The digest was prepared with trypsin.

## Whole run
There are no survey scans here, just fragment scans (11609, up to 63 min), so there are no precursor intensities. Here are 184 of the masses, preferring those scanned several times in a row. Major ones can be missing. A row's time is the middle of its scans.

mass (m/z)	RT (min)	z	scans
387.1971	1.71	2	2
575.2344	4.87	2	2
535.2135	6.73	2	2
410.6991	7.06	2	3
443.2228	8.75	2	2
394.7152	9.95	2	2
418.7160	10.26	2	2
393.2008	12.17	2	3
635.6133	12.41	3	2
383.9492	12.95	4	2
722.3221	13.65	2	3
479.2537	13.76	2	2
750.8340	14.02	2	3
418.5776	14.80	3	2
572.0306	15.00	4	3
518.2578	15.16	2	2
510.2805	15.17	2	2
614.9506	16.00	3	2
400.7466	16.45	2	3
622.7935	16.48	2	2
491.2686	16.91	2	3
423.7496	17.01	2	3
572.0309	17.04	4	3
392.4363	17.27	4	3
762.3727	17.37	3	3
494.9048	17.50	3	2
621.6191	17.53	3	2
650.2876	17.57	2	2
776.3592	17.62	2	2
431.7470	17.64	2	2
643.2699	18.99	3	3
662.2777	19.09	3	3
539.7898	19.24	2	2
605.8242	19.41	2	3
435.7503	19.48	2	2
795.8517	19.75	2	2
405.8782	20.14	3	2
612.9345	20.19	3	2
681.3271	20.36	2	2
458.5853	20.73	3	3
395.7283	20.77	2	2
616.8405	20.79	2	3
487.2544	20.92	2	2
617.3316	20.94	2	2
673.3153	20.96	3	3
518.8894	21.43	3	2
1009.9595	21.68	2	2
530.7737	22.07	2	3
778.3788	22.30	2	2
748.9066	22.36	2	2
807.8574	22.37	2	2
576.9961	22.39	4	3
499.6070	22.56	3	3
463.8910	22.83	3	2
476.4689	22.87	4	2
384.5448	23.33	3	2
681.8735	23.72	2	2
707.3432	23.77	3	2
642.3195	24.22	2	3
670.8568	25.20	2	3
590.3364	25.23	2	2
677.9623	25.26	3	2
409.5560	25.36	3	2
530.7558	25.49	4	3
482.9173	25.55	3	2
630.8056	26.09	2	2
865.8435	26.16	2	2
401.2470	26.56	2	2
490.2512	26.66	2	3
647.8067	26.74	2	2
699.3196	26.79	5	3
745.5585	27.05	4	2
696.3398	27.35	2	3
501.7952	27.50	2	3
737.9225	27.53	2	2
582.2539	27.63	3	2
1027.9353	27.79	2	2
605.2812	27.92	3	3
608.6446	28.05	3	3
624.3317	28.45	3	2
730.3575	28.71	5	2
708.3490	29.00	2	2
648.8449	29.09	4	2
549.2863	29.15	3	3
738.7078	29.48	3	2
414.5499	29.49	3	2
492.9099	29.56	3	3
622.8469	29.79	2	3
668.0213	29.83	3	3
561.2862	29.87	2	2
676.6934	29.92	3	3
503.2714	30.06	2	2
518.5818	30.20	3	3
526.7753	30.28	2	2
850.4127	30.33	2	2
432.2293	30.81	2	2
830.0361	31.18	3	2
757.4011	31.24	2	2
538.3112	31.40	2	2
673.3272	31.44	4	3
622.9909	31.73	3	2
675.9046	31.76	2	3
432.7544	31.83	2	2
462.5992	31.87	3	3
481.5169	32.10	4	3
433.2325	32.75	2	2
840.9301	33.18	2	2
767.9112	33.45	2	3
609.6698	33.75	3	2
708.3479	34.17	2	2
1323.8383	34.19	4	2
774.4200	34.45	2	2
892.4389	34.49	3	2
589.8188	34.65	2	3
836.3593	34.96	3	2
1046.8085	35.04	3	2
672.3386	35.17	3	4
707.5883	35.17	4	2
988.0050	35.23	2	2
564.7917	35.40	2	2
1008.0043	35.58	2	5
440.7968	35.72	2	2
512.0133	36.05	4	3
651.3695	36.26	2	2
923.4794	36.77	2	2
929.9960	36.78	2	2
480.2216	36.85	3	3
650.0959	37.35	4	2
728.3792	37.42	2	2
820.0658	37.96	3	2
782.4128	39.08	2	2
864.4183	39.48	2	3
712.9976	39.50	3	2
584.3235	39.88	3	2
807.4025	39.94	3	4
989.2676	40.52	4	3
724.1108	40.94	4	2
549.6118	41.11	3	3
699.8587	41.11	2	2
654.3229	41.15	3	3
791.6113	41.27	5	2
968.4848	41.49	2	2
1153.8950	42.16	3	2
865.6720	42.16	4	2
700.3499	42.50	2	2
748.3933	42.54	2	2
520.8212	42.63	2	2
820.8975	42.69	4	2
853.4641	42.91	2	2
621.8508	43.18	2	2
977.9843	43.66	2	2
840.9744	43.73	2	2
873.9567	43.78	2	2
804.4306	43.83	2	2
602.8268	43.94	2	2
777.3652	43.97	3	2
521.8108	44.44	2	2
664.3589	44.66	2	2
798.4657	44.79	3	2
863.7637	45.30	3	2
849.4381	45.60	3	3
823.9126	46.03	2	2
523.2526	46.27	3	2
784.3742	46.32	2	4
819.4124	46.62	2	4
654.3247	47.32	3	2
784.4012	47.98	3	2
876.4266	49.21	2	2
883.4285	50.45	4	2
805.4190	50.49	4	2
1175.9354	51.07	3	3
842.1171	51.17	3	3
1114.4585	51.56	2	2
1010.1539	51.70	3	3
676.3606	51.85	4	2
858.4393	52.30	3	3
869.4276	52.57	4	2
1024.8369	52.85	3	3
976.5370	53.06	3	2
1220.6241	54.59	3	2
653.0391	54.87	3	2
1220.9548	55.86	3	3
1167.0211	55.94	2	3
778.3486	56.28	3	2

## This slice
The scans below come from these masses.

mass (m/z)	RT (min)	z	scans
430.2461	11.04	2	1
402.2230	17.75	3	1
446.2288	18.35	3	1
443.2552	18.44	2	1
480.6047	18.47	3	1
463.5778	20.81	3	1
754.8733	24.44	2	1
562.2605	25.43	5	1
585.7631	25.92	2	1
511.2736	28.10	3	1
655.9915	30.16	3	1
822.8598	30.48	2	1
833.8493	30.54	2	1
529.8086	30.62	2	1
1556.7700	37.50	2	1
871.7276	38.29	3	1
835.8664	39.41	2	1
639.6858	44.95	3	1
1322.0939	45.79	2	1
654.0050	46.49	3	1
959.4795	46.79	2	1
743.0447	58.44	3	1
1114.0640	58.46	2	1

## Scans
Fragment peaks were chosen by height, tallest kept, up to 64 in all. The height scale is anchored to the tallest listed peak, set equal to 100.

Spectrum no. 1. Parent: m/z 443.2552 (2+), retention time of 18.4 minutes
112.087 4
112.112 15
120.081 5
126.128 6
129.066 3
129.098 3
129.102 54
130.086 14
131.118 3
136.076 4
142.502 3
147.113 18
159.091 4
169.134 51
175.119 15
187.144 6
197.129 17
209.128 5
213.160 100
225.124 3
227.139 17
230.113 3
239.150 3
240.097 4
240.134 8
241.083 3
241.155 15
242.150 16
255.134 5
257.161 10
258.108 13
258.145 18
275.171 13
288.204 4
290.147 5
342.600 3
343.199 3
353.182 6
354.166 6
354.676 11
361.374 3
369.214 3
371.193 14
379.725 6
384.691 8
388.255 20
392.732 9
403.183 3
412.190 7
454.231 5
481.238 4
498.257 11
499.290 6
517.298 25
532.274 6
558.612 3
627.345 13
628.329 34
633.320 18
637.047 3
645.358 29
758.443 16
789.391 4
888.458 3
Peak annotations:
147.113: y1
275.171: y2
388.255: y3
517.298: y4
645.358: y5
758.443: y6
379.725: y6^2+
241.155: b2
369.214: b3
498.257: b4
129.102: y1-18
130.086: y1-17
257.161: y2-18
258.145: y2-17
499.290: y4-18
627.345: y5-18
628.329: y5-17
213.160: a2
230.113: int. QE-28
240.097: int. QE-18
242.150: int. LQ
258.108: int. QE
353.182: int. LQE-18
371.193: int. LQE
Peptide matches:
  [Delta:H(2)C(2)]-TLQELQK, probability 0.85

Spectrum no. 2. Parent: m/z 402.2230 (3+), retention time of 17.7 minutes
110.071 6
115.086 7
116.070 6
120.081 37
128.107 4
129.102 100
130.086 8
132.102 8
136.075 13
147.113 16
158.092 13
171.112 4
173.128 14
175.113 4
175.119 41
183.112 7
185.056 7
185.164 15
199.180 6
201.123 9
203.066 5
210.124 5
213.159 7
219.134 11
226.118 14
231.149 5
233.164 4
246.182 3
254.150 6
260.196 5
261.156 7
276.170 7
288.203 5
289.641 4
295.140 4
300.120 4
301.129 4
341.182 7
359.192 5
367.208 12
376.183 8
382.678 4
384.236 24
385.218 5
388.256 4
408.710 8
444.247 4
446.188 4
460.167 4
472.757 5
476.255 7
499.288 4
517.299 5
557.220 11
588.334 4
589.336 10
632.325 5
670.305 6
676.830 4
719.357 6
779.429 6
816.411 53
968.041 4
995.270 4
Peak annotations:
147.113: y1
260.196: y2
388.256: y3
517.299: y4
632.325: y5
719.357: y6
816.411: y7
408.710: y7^2+
472.757: y8^2+
129.102: y1-18
130.086: y1-17
499.288: y4-18
233.164: a2
300.120: int. PSD
460.167: int. SDEQ
557.220: int. PSDEQ
670.305: int. PSDEQL
120.081: Imm-F
Peptide matches:
  LFKPSDEQLK, probability 0.99

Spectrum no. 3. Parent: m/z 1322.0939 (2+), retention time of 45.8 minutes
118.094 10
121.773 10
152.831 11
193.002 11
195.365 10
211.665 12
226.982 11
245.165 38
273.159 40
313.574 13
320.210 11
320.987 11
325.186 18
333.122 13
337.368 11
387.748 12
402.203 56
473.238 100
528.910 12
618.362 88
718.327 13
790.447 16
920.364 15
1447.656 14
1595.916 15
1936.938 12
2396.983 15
Peak annotations:
618.362: y5
790.447: y7
1447.656: y15
273.159: b2
402.203: b3
473.238: b4
718.327: b6
245.165: a2
325.186: int. PQV
333.122: int. MNS
Peptide matches:
  [Delta:H(2)C(2)]-VFEAMNSYDLGC[Carbamidomethyl]GPGGGDTAPQVFK, probability 0.40

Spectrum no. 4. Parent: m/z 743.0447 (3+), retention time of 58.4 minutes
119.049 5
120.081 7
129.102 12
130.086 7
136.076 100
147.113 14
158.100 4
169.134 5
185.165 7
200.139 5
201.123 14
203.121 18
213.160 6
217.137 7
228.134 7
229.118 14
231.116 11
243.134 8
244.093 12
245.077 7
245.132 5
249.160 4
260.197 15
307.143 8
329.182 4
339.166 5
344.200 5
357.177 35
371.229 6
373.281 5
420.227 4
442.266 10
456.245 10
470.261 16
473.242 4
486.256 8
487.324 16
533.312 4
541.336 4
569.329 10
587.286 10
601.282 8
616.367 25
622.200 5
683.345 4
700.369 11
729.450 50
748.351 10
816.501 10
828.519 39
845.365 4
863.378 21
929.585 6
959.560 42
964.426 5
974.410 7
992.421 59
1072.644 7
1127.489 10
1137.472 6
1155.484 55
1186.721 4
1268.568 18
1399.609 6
Peak annotations:
147.113: y1
260.197: y2
373.281: y3
487.324: y4
616.367: y5
729.450: y6
828.519: y7
959.560: y8
1072.644: y9
371.229: b3
486.256: b4
601.282: b5
748.351: b6
863.378: b7
992.421: b8
1155.484: b9
1268.568: b10
1399.609: b11
129.102: y1-18
130.086: y1-17
845.365: b7-18
974.410: b8-18
1137.472: b9-18
964.426: a8
1127.489: a9
185.165: int. VI-28
200.139: int. NI-28
203.121: int. MV-28
213.160: int. VI
217.137: int. IM-28
228.134: int. NI
231.116: int. MV
243.134: int. LE
244.093: int. EN
245.077: int. ED
245.132: int. IM
339.166: int. IEN-18
344.200: int. IMV
357.177: int. IEN
456.245: int. VIEN
470.261: int. IENI
473.242: int. MVIE
120.081: Imm-F
136.076: Imm-Y
Peptide matches:
  KLEDDFDEYIMVIENIIK, probability 0.99

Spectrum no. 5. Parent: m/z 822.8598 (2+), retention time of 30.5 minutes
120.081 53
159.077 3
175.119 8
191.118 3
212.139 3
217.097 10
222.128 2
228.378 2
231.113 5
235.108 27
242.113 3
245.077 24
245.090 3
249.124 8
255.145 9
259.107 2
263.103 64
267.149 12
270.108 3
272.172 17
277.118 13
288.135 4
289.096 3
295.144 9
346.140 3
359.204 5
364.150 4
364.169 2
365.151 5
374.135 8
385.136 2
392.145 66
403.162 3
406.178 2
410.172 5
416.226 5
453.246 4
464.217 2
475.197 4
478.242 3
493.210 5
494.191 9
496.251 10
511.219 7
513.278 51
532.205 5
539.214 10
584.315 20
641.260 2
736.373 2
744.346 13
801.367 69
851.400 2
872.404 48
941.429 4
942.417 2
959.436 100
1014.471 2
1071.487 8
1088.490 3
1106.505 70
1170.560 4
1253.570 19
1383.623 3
Peak annotations:
175.119: y1
272.172: y2
359.204: y3
416.226: y4
513.278: y5
584.315: y6
744.346: y7
801.367: y8
872.404: y9
959.436: y10
1106.505: y11
1253.570: y12
263.103: b2
392.145: b3
539.214: b4
255.145: y2-17
496.251: y5-17
941.429: y10-18
942.417: y10-17
1088.490: y11-18
245.090: b2-18
374.135: b3-18
235.108: a2
364.150: a3
511.219: a4
159.077: int. SA
242.113: int. PGS
245.077: int. DE
249.124: int. EF-28
259.107: int. EF-18
267.149: int. FF-28
277.118: int. EF
289.096: int. AGC[Carbamidomethyl]
295.144: int. FF
120.081: Imm-F
Peptide matches:
  FDEFFSAGC[Carbamidomethyl]APGSPR, probability 0.99

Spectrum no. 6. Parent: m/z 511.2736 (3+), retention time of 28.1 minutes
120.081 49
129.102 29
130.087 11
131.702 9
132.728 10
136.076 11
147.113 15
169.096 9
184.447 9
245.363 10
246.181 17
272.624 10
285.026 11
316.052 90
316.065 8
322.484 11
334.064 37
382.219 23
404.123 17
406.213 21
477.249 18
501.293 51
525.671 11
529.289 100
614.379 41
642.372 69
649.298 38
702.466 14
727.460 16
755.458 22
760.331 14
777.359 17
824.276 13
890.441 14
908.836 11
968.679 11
Peak annotations:
147.113: y1
246.181: y2
406.213: y3
477.249: y4
649.298: y6
777.359: y7
890.441: y8
382.219: b3
529.289: b4
642.372: b5
755.458: b6
129.102: y1-18
130.087: y1-17
760.331: y7-17
501.293: a4
614.379: a5
727.460: a6
404.123: int. GDAC[Carbamidomethyl]
120.081: Imm-F
Peptide matches:
  [Delta:H(2)C(2)]-RAQFILQGDAC[Carbamidomethyl]VK, probability 0.80

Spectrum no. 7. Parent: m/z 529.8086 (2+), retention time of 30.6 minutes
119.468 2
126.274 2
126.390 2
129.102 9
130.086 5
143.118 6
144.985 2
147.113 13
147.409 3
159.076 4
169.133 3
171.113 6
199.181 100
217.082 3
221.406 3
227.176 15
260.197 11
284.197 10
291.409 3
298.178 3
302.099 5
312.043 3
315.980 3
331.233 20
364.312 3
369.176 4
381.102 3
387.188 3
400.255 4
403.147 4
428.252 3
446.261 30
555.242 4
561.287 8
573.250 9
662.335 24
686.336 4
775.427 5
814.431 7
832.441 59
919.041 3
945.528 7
Peak annotations:
147.113: y1
260.197: y2
331.233: y3
446.261: y4
561.287: y5
662.335: y6
775.427: y7
832.441: y8
945.528: y9
227.176: b2
284.197: b3
129.102: y1-18
130.086: y1-17
428.252: y4-18
814.431: y8-18
199.181: a2
143.118: int. IG-28
171.113: int. IG
217.082: int. TD
302.099: int. DN[Deamidated]A
387.188: int. GLTD
403.147: int. TDN[Deamidated]A
Peptide matches:
  LIGLTDN[Deamidated]ALK, probability 0.99

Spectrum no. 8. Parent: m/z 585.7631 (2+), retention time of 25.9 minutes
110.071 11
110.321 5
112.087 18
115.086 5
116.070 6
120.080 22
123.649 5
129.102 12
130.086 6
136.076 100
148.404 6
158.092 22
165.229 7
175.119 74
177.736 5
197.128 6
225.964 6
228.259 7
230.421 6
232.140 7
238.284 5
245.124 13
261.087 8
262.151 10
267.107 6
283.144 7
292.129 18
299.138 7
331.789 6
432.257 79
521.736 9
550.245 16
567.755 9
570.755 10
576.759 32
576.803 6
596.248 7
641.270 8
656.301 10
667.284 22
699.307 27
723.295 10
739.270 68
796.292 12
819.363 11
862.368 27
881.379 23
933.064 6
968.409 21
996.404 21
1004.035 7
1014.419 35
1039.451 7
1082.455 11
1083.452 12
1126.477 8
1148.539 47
Peak annotations:
175.119: y1
262.151: y2
432.257: y4
521.736: y8^2+
550.245: y9^2+
292.129: b3
739.270: b6
796.292: b7
996.404: b9
158.092: y1-17
245.124: y2-17
699.307: y6-17
862.368: y7-17
1082.455: y9-17
968.409: a9
576.759: parent-18^2+
112.087: Imm-R-17
120.080: Imm-F
136.076: Imm-Y
1083.452: y9-17 13C
Peptide matches:
  AGYYFDGISR, carrying a sodium ion in place of a proton (+21.982 Da) at an undetermined site, probability 0.90

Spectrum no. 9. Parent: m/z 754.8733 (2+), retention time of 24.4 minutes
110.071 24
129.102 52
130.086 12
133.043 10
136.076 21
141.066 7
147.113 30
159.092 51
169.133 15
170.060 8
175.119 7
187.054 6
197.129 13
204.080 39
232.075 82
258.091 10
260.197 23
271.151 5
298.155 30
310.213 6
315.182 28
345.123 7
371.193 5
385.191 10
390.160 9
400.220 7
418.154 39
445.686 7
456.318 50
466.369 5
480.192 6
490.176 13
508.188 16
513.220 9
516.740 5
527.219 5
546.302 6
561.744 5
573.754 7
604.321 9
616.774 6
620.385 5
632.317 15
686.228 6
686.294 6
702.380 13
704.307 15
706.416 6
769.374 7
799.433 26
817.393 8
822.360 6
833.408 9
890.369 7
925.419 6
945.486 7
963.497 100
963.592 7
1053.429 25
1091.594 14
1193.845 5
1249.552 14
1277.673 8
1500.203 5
Peak annotations:
147.113: y1
260.197: y2
456.318: y4
706.416: y6
963.497: y8
1091.594: y9
546.302: y9^2+
1277.673: y10
232.075: b2
418.154: b3
890.369: b7
445.686: b7^2+
1053.429: b8
527.219: b8^2+
1249.552: b10
129.102: y1-18
130.086: y1-17
945.486: y8-18
133.043: a1
204.080: a2
390.160: a3
169.133: int. PV-28
197.129: int. PV
258.091: int. PC[Carbamidomethyl]
310.213: int. PVI
315.182: int. WK
345.123: int. PC[Carbamidomethyl]S
508.188: int. PC[Carbamidomethyl]SY
704.307: int. PC[Carbamidomethyl]SYPV
136.076: Imm-Y
159.092: Imm-W
Peptide matches:
  C[Carbamidomethyl]AWKPC[Carbamidomethyl]SYPVIK, probability 0.99
Probably co-isolated: NRDFVHFDDTSEPPTETVR, 3+, precursor 754.69. Ions: y1 175.119, b2 271.151, b5 632.317, y6 702.380, b6 769.374, y7 799.433

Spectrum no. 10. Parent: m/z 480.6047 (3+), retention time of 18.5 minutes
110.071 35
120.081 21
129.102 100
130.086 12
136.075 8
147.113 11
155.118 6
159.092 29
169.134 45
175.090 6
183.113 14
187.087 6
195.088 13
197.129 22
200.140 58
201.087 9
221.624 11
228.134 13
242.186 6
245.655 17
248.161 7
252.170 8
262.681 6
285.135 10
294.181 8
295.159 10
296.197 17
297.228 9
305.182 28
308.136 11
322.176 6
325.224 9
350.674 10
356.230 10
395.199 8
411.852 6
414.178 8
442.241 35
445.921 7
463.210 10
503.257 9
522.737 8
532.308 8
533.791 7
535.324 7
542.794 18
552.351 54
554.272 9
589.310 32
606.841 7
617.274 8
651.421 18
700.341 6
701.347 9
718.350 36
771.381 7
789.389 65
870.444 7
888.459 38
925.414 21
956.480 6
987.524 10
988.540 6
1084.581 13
Peak annotations:
147.113: y1
248.161: y2
305.182: y3
442.241: y4
221.624: y4^2+
589.310: y5
295.159: y5^2+
718.350: y6
789.389: y7
395.199: y7^2+
888.459: y8
987.524: y9
1084.581: y10
542.794: y10^2+
606.841: y11^2+
228.134: b2
356.230: b3
552.351: b5
651.421: b6
129.102: y1-18
130.086: y1-17
700.341: y6-18
350.674: y6-18^2+
771.381: y7-18
870.444: y8-18
533.791: y10-18^2+
535.324: b5-17
200.140: a2
169.134: int. PV-28
195.088: int. HG
197.129: int. PV
201.087: int. AE
242.186: int. LK
285.135: int. FH
296.197: int. PVV
325.224: int. KPV
414.178: int. EFH
110.071: Imm-H
120.081: Imm-F
Peptide matches:
  NLKPVVAEFHGTK, probability 0.99

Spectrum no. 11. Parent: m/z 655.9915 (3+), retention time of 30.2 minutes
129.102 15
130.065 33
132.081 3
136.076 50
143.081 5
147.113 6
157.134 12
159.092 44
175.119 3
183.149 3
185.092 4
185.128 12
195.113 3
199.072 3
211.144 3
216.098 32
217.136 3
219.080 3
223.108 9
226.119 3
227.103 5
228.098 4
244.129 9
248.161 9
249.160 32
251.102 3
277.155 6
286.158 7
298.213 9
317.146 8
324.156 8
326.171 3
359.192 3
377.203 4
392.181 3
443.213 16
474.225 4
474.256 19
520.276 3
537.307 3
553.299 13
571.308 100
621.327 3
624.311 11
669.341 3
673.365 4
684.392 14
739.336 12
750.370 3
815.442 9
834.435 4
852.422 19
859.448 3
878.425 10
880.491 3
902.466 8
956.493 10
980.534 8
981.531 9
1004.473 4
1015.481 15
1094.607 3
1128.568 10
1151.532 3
Peak annotations:
147.113: y1
248.161: y2
377.203: y3
474.256: y4
571.308: y5
286.158: y5^2+
684.392: y6
902.466: y8
277.155: b2
392.181: b3
520.276: b4
621.327: b5
750.370: b6
878.425: b7
1151.532: b9
129.102: y1-18
359.192: y3-18
553.299: y5-18
249.160: a2
183.149: int. LP-28
195.113: int. PP
211.144: int. LP
219.080: int. SM
227.103: int. PE
244.129: int. DK
324.156: int. PPE
136.076: Imm-Y
159.092: Imm-W
Peptide matches:
  YLDKTEQWSMLPPETK, probability 0.99

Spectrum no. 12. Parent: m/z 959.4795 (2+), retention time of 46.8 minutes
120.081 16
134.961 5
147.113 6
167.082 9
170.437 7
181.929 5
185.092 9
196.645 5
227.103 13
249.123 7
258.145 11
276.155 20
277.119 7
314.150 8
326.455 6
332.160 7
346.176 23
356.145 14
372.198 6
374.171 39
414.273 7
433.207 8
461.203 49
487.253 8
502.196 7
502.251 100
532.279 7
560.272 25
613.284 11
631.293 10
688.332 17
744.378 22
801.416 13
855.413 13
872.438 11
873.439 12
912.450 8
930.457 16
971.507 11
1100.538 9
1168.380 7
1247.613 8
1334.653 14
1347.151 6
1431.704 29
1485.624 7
Peak annotations: none made
Peptide matches: none found

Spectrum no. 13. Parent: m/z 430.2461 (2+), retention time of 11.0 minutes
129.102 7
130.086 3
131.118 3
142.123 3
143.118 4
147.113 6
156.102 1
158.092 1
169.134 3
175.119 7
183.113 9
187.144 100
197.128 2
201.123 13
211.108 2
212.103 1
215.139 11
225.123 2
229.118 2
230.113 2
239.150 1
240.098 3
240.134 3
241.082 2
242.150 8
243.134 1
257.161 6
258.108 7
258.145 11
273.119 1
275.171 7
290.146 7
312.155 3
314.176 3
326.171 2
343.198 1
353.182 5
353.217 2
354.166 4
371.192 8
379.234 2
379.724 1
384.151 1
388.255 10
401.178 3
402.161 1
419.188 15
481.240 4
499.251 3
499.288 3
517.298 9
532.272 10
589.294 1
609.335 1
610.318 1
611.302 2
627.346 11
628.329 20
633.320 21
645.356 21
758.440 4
Compared with scan 1, the neutral mass is about 26.02 Da lighter. The peaks in common include that scan's y1, y2, y3, y4, y5, y6 and y6^2+. Shifted by that mass: scan 1's b2 to 215.139, b3 to 343.198.
Peak annotations:
147.113: y1
275.171: y2
388.255: y3
517.298: y4
645.356: y5
758.440: y6
379.724: y6^2+
215.139: b2
343.198: b3
129.102: y1-18
130.086: y1-17
257.161: y2-18
258.145: y2-17
499.288: y4-18
627.346: y5-18
628.329: y5-17
314.176: y5-18^2+
197.128: b2-18
326.171: b3-17
187.144: a2
225.123: int. EL-18
230.113: int. QE-28
240.098: int. QE-18
242.150: int. LQ
243.134: int. EL
258.108: int. QE
353.182: int. LQE-18
371.192: int. LQE
499.251: int. QELQ
Peptide matches:
  TLQELQK, probability 0.99

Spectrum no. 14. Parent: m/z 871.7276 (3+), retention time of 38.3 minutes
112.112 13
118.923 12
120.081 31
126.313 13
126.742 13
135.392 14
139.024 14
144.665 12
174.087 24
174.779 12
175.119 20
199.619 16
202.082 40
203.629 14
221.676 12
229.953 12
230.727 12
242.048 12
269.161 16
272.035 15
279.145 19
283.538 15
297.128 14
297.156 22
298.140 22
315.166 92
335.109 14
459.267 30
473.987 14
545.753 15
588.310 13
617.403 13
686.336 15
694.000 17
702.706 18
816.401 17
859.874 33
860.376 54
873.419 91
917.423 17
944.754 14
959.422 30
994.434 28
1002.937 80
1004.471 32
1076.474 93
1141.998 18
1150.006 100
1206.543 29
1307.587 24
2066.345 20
Peak annotations:
175.119: y1
459.267: y4
588.310: y5
816.401: y7
1004.471: y9
859.874: y15^2+
959.422: y17^2+
1002.937: y18^2+
1076.474: y19^2+
1150.006: y20^2+
1206.543: y21^2+
202.082: b2
315.166: b3
994.434: y18-17^2+
297.156: b3-18
298.140: b3-17
174.087: a2
120.081: Imm-F
860.376: y15^2+ 13C
Peptide matches:
  NSLFFSAQPYEMTASTNNEGNLR + a sodium ion in place of a proton (+21.982 Da) (site open), probability 0.90

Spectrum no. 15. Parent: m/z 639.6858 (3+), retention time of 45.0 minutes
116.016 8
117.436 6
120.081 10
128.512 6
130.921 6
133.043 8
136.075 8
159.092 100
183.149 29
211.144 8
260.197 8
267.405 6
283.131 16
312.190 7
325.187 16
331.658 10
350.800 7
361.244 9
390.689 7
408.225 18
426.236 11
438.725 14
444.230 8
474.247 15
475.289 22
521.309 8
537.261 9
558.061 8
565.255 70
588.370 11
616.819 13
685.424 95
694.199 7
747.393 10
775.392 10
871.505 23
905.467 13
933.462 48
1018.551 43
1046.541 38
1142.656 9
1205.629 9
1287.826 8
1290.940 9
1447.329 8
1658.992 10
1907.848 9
Peak annotations:
260.197: y2
361.244: y3
475.289: y4
588.370: y5
685.424: y6
871.505: y7
521.309: y9^2+
1142.656: y10
565.255: b4
283.131: b4^2+
331.658: b5^2+
775.392: b6
438.725: b7^2+
933.462: b8
1046.541: b9
616.819: b10^2+
537.261: a4
747.393: a6
905.467: a8
1018.551: a9
183.149: int. PL-28
211.144: int. PL
312.190: int. PLT
325.187: int. PIN
426.236: int. PINT
120.081: Imm-F
133.043: Imm-C(cam)
159.092: Imm-W
Peptide matches:
  RFTC[Carbamidomethyl]PLTGLWPINTLK, probability 0.99

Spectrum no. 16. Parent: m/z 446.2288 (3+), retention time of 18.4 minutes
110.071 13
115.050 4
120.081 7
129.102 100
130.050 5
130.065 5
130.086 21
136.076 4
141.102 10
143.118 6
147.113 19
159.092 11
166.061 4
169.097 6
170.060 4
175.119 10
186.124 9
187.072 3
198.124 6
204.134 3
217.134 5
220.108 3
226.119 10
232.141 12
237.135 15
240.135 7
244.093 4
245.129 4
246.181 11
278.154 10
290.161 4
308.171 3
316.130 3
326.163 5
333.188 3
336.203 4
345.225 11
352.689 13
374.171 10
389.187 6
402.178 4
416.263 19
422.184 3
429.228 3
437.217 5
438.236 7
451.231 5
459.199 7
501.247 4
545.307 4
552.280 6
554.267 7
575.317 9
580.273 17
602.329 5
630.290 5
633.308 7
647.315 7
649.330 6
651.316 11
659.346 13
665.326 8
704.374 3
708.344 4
Peak annotations:
147.113: y1
278.154: y2
554.267: y4
651.316: y5
326.163: y5^2+
186.124: b2
501.247: b4
129.102: y1-18
130.086: y1-17
389.187: y3-18
633.308: y5-18
169.097: b2-17
374.171: int. PFE
120.081: Imm-F
159.092: Imm-W
Peptide matches:
  GKWEK[Carbamidomethyl]PFEMK, probability 0.55
  [Carbamidomethyl]-GKWEKPFEMK, probability 0.10

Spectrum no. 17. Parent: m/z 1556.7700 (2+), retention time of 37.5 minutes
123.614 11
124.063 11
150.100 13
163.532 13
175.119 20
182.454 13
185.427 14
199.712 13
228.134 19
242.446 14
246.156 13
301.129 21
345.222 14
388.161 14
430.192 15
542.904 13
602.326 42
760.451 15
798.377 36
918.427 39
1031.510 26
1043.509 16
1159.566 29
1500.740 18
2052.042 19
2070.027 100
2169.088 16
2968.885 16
Peak annotations:
175.119: y1
246.156: y2
345.222: y3
602.326: y5
918.427: y8
1031.510: y9
1159.566: y10
1500.740: y13
2070.027: y19
2169.088: y20
1043.509: b9
798.377: b7-18
228.134: int. VQ
301.129: int. WN
388.161: int. SWN
430.192: int. NSEV
Peptide matches:
  ISWNSEVQVPSGSLQNNIQLSNDQEVAR, probability 0.90

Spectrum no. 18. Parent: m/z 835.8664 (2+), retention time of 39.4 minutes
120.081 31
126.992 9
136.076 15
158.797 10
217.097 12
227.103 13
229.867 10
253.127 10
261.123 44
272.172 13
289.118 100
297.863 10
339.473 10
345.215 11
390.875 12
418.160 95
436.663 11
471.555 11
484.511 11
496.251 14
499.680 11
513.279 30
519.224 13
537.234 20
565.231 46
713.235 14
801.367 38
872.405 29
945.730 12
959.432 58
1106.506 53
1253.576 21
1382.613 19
Against scan 5, the neutral mass is about 26.01 Da heavier. The peaks in common include that scan's y2, y5, y8, y9, y10, y11 and y12. Shifted by that mass: that scan's b2 to 289.118, b3 to 418.160, b4 to 565.231.
Peak annotations:
272.172: y2
513.279: y5
801.367: y8
872.405: y9
959.432: y10
1106.506: y11
1253.576: y12
1382.613: y13
289.118: b2
418.160: b3
565.231: b4
496.251: y5-17
261.123: a2
537.234: a4
120.081: Imm-F
Peptide matches:
  [Delta:H(2)C(2)]-FDEFFSAGC[Carbamidomethyl]APGSPR, probability 0.90

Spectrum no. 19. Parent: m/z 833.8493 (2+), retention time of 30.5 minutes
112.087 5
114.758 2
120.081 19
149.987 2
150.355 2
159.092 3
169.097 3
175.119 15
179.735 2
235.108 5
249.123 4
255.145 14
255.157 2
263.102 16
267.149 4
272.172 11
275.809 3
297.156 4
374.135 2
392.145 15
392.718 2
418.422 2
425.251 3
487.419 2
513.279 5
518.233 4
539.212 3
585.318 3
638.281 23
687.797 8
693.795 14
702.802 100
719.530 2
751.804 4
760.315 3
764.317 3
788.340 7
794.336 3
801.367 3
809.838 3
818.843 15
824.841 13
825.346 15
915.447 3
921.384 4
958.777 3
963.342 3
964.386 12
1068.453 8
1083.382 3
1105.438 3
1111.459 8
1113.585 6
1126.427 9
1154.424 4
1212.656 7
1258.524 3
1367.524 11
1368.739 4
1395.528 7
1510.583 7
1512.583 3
Peak annotations: none made
Peptide matches: none found

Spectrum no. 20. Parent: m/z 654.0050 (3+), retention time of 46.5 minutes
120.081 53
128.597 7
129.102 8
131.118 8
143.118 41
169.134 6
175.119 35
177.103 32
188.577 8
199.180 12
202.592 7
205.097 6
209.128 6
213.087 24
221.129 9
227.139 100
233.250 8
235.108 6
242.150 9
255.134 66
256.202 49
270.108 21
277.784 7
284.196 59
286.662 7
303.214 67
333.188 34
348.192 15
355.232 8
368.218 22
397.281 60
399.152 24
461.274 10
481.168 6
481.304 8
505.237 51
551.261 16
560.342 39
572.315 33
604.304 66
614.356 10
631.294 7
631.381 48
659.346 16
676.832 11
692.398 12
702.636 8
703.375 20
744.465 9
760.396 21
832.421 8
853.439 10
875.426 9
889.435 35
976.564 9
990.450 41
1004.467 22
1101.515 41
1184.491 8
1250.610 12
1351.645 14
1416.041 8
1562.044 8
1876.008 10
Peak annotations:
175.119: y1
303.214: y2
572.315: y5
286.662: y5^2+
659.346: y6
760.396: y7
875.426: y8
990.450: y9
1250.610: y11
1351.645: y12
853.439: y15^2+
255.134: b2
368.218: b3
481.304: b4
692.398: b6-18
227.139: a2
270.108: int. PGD
355.232: int. LLQ
120.081: Imm-F
Peptide matches:
  [Delta:H(2)C(2)]-EVLLQTFLDDTSPGDKR, probability 0.85

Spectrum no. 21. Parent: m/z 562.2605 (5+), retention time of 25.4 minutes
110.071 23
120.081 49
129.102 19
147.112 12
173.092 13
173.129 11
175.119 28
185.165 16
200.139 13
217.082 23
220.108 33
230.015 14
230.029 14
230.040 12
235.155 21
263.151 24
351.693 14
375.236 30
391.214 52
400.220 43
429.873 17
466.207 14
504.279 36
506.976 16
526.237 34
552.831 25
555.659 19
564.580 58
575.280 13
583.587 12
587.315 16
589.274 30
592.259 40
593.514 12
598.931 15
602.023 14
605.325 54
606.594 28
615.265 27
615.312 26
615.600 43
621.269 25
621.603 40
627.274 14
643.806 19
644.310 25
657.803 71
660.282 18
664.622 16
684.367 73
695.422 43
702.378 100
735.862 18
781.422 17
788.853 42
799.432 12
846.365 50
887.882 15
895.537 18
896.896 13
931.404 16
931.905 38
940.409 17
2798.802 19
Peak annotations:
175.119: y1
375.236: y3
504.279: y4
605.325: y5
702.378: y6
351.693: y6^2+
799.432: y7
400.220: y7^2+
660.282: b6
931.404: b8
466.207: b8^2+
589.274: b10^2+
657.803: b11^2+
788.853: b13^2+
526.237: b13^3+
846.365: b14^2+
564.580: b14^3+
896.896: b15^2+
940.409: b16^2+
627.274: b16^3+
587.315: y5-18
684.367: y6-18
781.422: y7-18
391.214: y7-18^2+
887.882: b15-18^2+
173.092: a2
217.082: int. DT
110.071: Imm-H
120.081: Imm-F
Peptide matches:
  AEMGRN[Deamidated]RDFVHFDDTSEPPTETVR, probability 0.95

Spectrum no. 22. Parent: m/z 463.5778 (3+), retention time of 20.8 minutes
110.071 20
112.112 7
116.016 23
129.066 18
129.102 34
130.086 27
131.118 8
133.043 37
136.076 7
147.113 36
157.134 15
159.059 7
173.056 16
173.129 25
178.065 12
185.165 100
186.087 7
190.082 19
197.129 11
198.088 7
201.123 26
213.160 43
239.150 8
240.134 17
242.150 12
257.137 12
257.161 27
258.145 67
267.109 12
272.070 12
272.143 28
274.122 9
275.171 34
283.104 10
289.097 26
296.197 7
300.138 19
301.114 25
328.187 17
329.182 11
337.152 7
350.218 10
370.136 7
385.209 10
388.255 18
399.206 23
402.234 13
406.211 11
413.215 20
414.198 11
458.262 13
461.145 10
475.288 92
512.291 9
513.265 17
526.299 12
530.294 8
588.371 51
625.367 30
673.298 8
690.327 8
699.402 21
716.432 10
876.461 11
Peak annotations:
147.113: y1
275.171: y2
388.255: y3
475.288: y4
588.371: y5
716.432: y6
876.461: y7
213.160: b2
328.187: b3
385.209: b4
513.265: b5
673.298: b6
129.102: y1-18
130.086: y1-17
257.161: y2-18
258.145: y2-17
458.262: y4-17
699.402: y6-17
185.165: a2
173.056: int. DG
173.129: int. IS-28
186.087: int. GQ
201.123: int. IS
242.150: int. QI
289.097: int. QC[Carbamidomethyl]
301.114: int. DGQ
329.182: int. QIS
461.145: int. DGQC[Carbamidomethyl]
133.043: Imm-C(cam)
Peptide matches:
  LVDGQC[Carbamidomethyl]QISLQK, probability 0.99

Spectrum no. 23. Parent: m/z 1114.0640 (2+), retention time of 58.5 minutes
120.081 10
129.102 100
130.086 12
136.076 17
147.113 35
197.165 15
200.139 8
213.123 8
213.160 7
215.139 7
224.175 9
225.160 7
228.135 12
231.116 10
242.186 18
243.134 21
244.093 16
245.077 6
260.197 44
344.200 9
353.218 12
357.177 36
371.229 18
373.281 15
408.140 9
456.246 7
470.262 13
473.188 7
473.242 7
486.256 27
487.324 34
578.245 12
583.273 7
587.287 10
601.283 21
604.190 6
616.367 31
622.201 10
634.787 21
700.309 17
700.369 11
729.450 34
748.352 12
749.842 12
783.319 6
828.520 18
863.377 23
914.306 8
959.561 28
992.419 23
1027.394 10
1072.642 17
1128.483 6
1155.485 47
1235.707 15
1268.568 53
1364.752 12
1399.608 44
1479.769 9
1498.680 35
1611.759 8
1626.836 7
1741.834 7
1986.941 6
The same neutral mass as scan 4, in a different charge state and at about the same time. The peaks in common include that scan's y2, y3, y4, y5, y6, y7, y8 and y9.
Peak annotations:
147.113: y1
260.197: y2
373.281: y3
487.324: y4
616.367: y5
729.450: y6
828.520: y7
959.561: y8
1072.642: y9
1235.707: y10
1364.752: y11
1479.769: y12
1626.836: y13
242.186: b2
371.229: b3
486.256: b4
601.283: b5
748.352: b6
863.377: b7
992.419: b8
1155.485: b9
578.245: b9^2+
1268.568: b10
634.787: b10^2+
1399.608: b11
700.309: b11^2+
1498.680: b12
749.842: b12^2+
1611.759: b13
129.102: y1-18
130.086: y1-17
224.175: b2-18
225.160: b2-17
353.218: b3-18
583.273: b5-18
200.139: int. NI-28
213.160: int. VI
215.139: int. LE-28
228.135: int. NI
231.116: int. MV
243.134: int. LE
244.093: int. EN
245.077: int. ED
344.200: int. IMV
357.177: int. IEN
408.140: int. DEY
456.246: int. VIEN
470.262: int. IENI
473.188: int. LEDD
473.242: int. MVIE
120.081: Imm-F
136.076: Imm-Y
Peptide matches:
  KLEDDFDEYIMVIENIIK, probability 0.99

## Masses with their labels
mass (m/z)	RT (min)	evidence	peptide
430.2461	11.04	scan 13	TLQELQK
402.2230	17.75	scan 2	LFKPSDEQLK
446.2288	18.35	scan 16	GKWEK[Carbamidomethyl]PFEMK (uncertain)
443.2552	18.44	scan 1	[Delta:H(2)C(2)]-TLQELQK
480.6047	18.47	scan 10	NLKPVVAEFHGTK
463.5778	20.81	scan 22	LVDGQC[Carbamidomethyl]QISLQK
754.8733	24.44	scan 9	C[Carbamidomethyl]AWKPC[Carbamidomethyl]SYPVIK
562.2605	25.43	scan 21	AEMGRN[Deamidated]RDFVHFDDTSEPPTETVR
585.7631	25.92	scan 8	AGYYFDGISR with a sodium ion in place of a proton (+21.982 Da); the site is not settled
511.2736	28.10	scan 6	[Delta:H(2)C(2)]-RAQFILQGDAC[Carbamidomethyl]VK (uncertain)
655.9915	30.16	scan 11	YLDKTEQWSMLPPETK
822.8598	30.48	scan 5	FDEFFSAGC[Carbamidomethyl]APGSPR
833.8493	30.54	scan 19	unlabelled
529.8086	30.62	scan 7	LIGLTDN[Deamidated]ALK
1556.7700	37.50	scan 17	ISWNSEVQVPSGSLQNNIQLSNDQEVAR
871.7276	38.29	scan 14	NSLFFSAQPYEMTASTNNEGNLR with a sodium ion in place of a proton (+21.982 Da) (unlocalised)
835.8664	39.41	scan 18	[Delta:H(2)C(2)]-FDEFFSAGC[Carbamidomethyl]APGSPR
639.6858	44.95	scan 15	RFTC[Carbamidomethyl]PLTGLWPINTLK
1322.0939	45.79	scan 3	[Delta:H(2)C(2)]-VFEAMNSYDLGC[Carbamidomethyl]GPGGGDTAPQVFK (only a guess)
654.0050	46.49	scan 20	[Delta:H(2)C(2)]-EVLLQTFLDDTSPGDKR
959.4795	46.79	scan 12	unlabelled
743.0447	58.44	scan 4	KLEDDFDEYIMVIENIIK
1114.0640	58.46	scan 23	KLEDDFDEYIMVIENIIK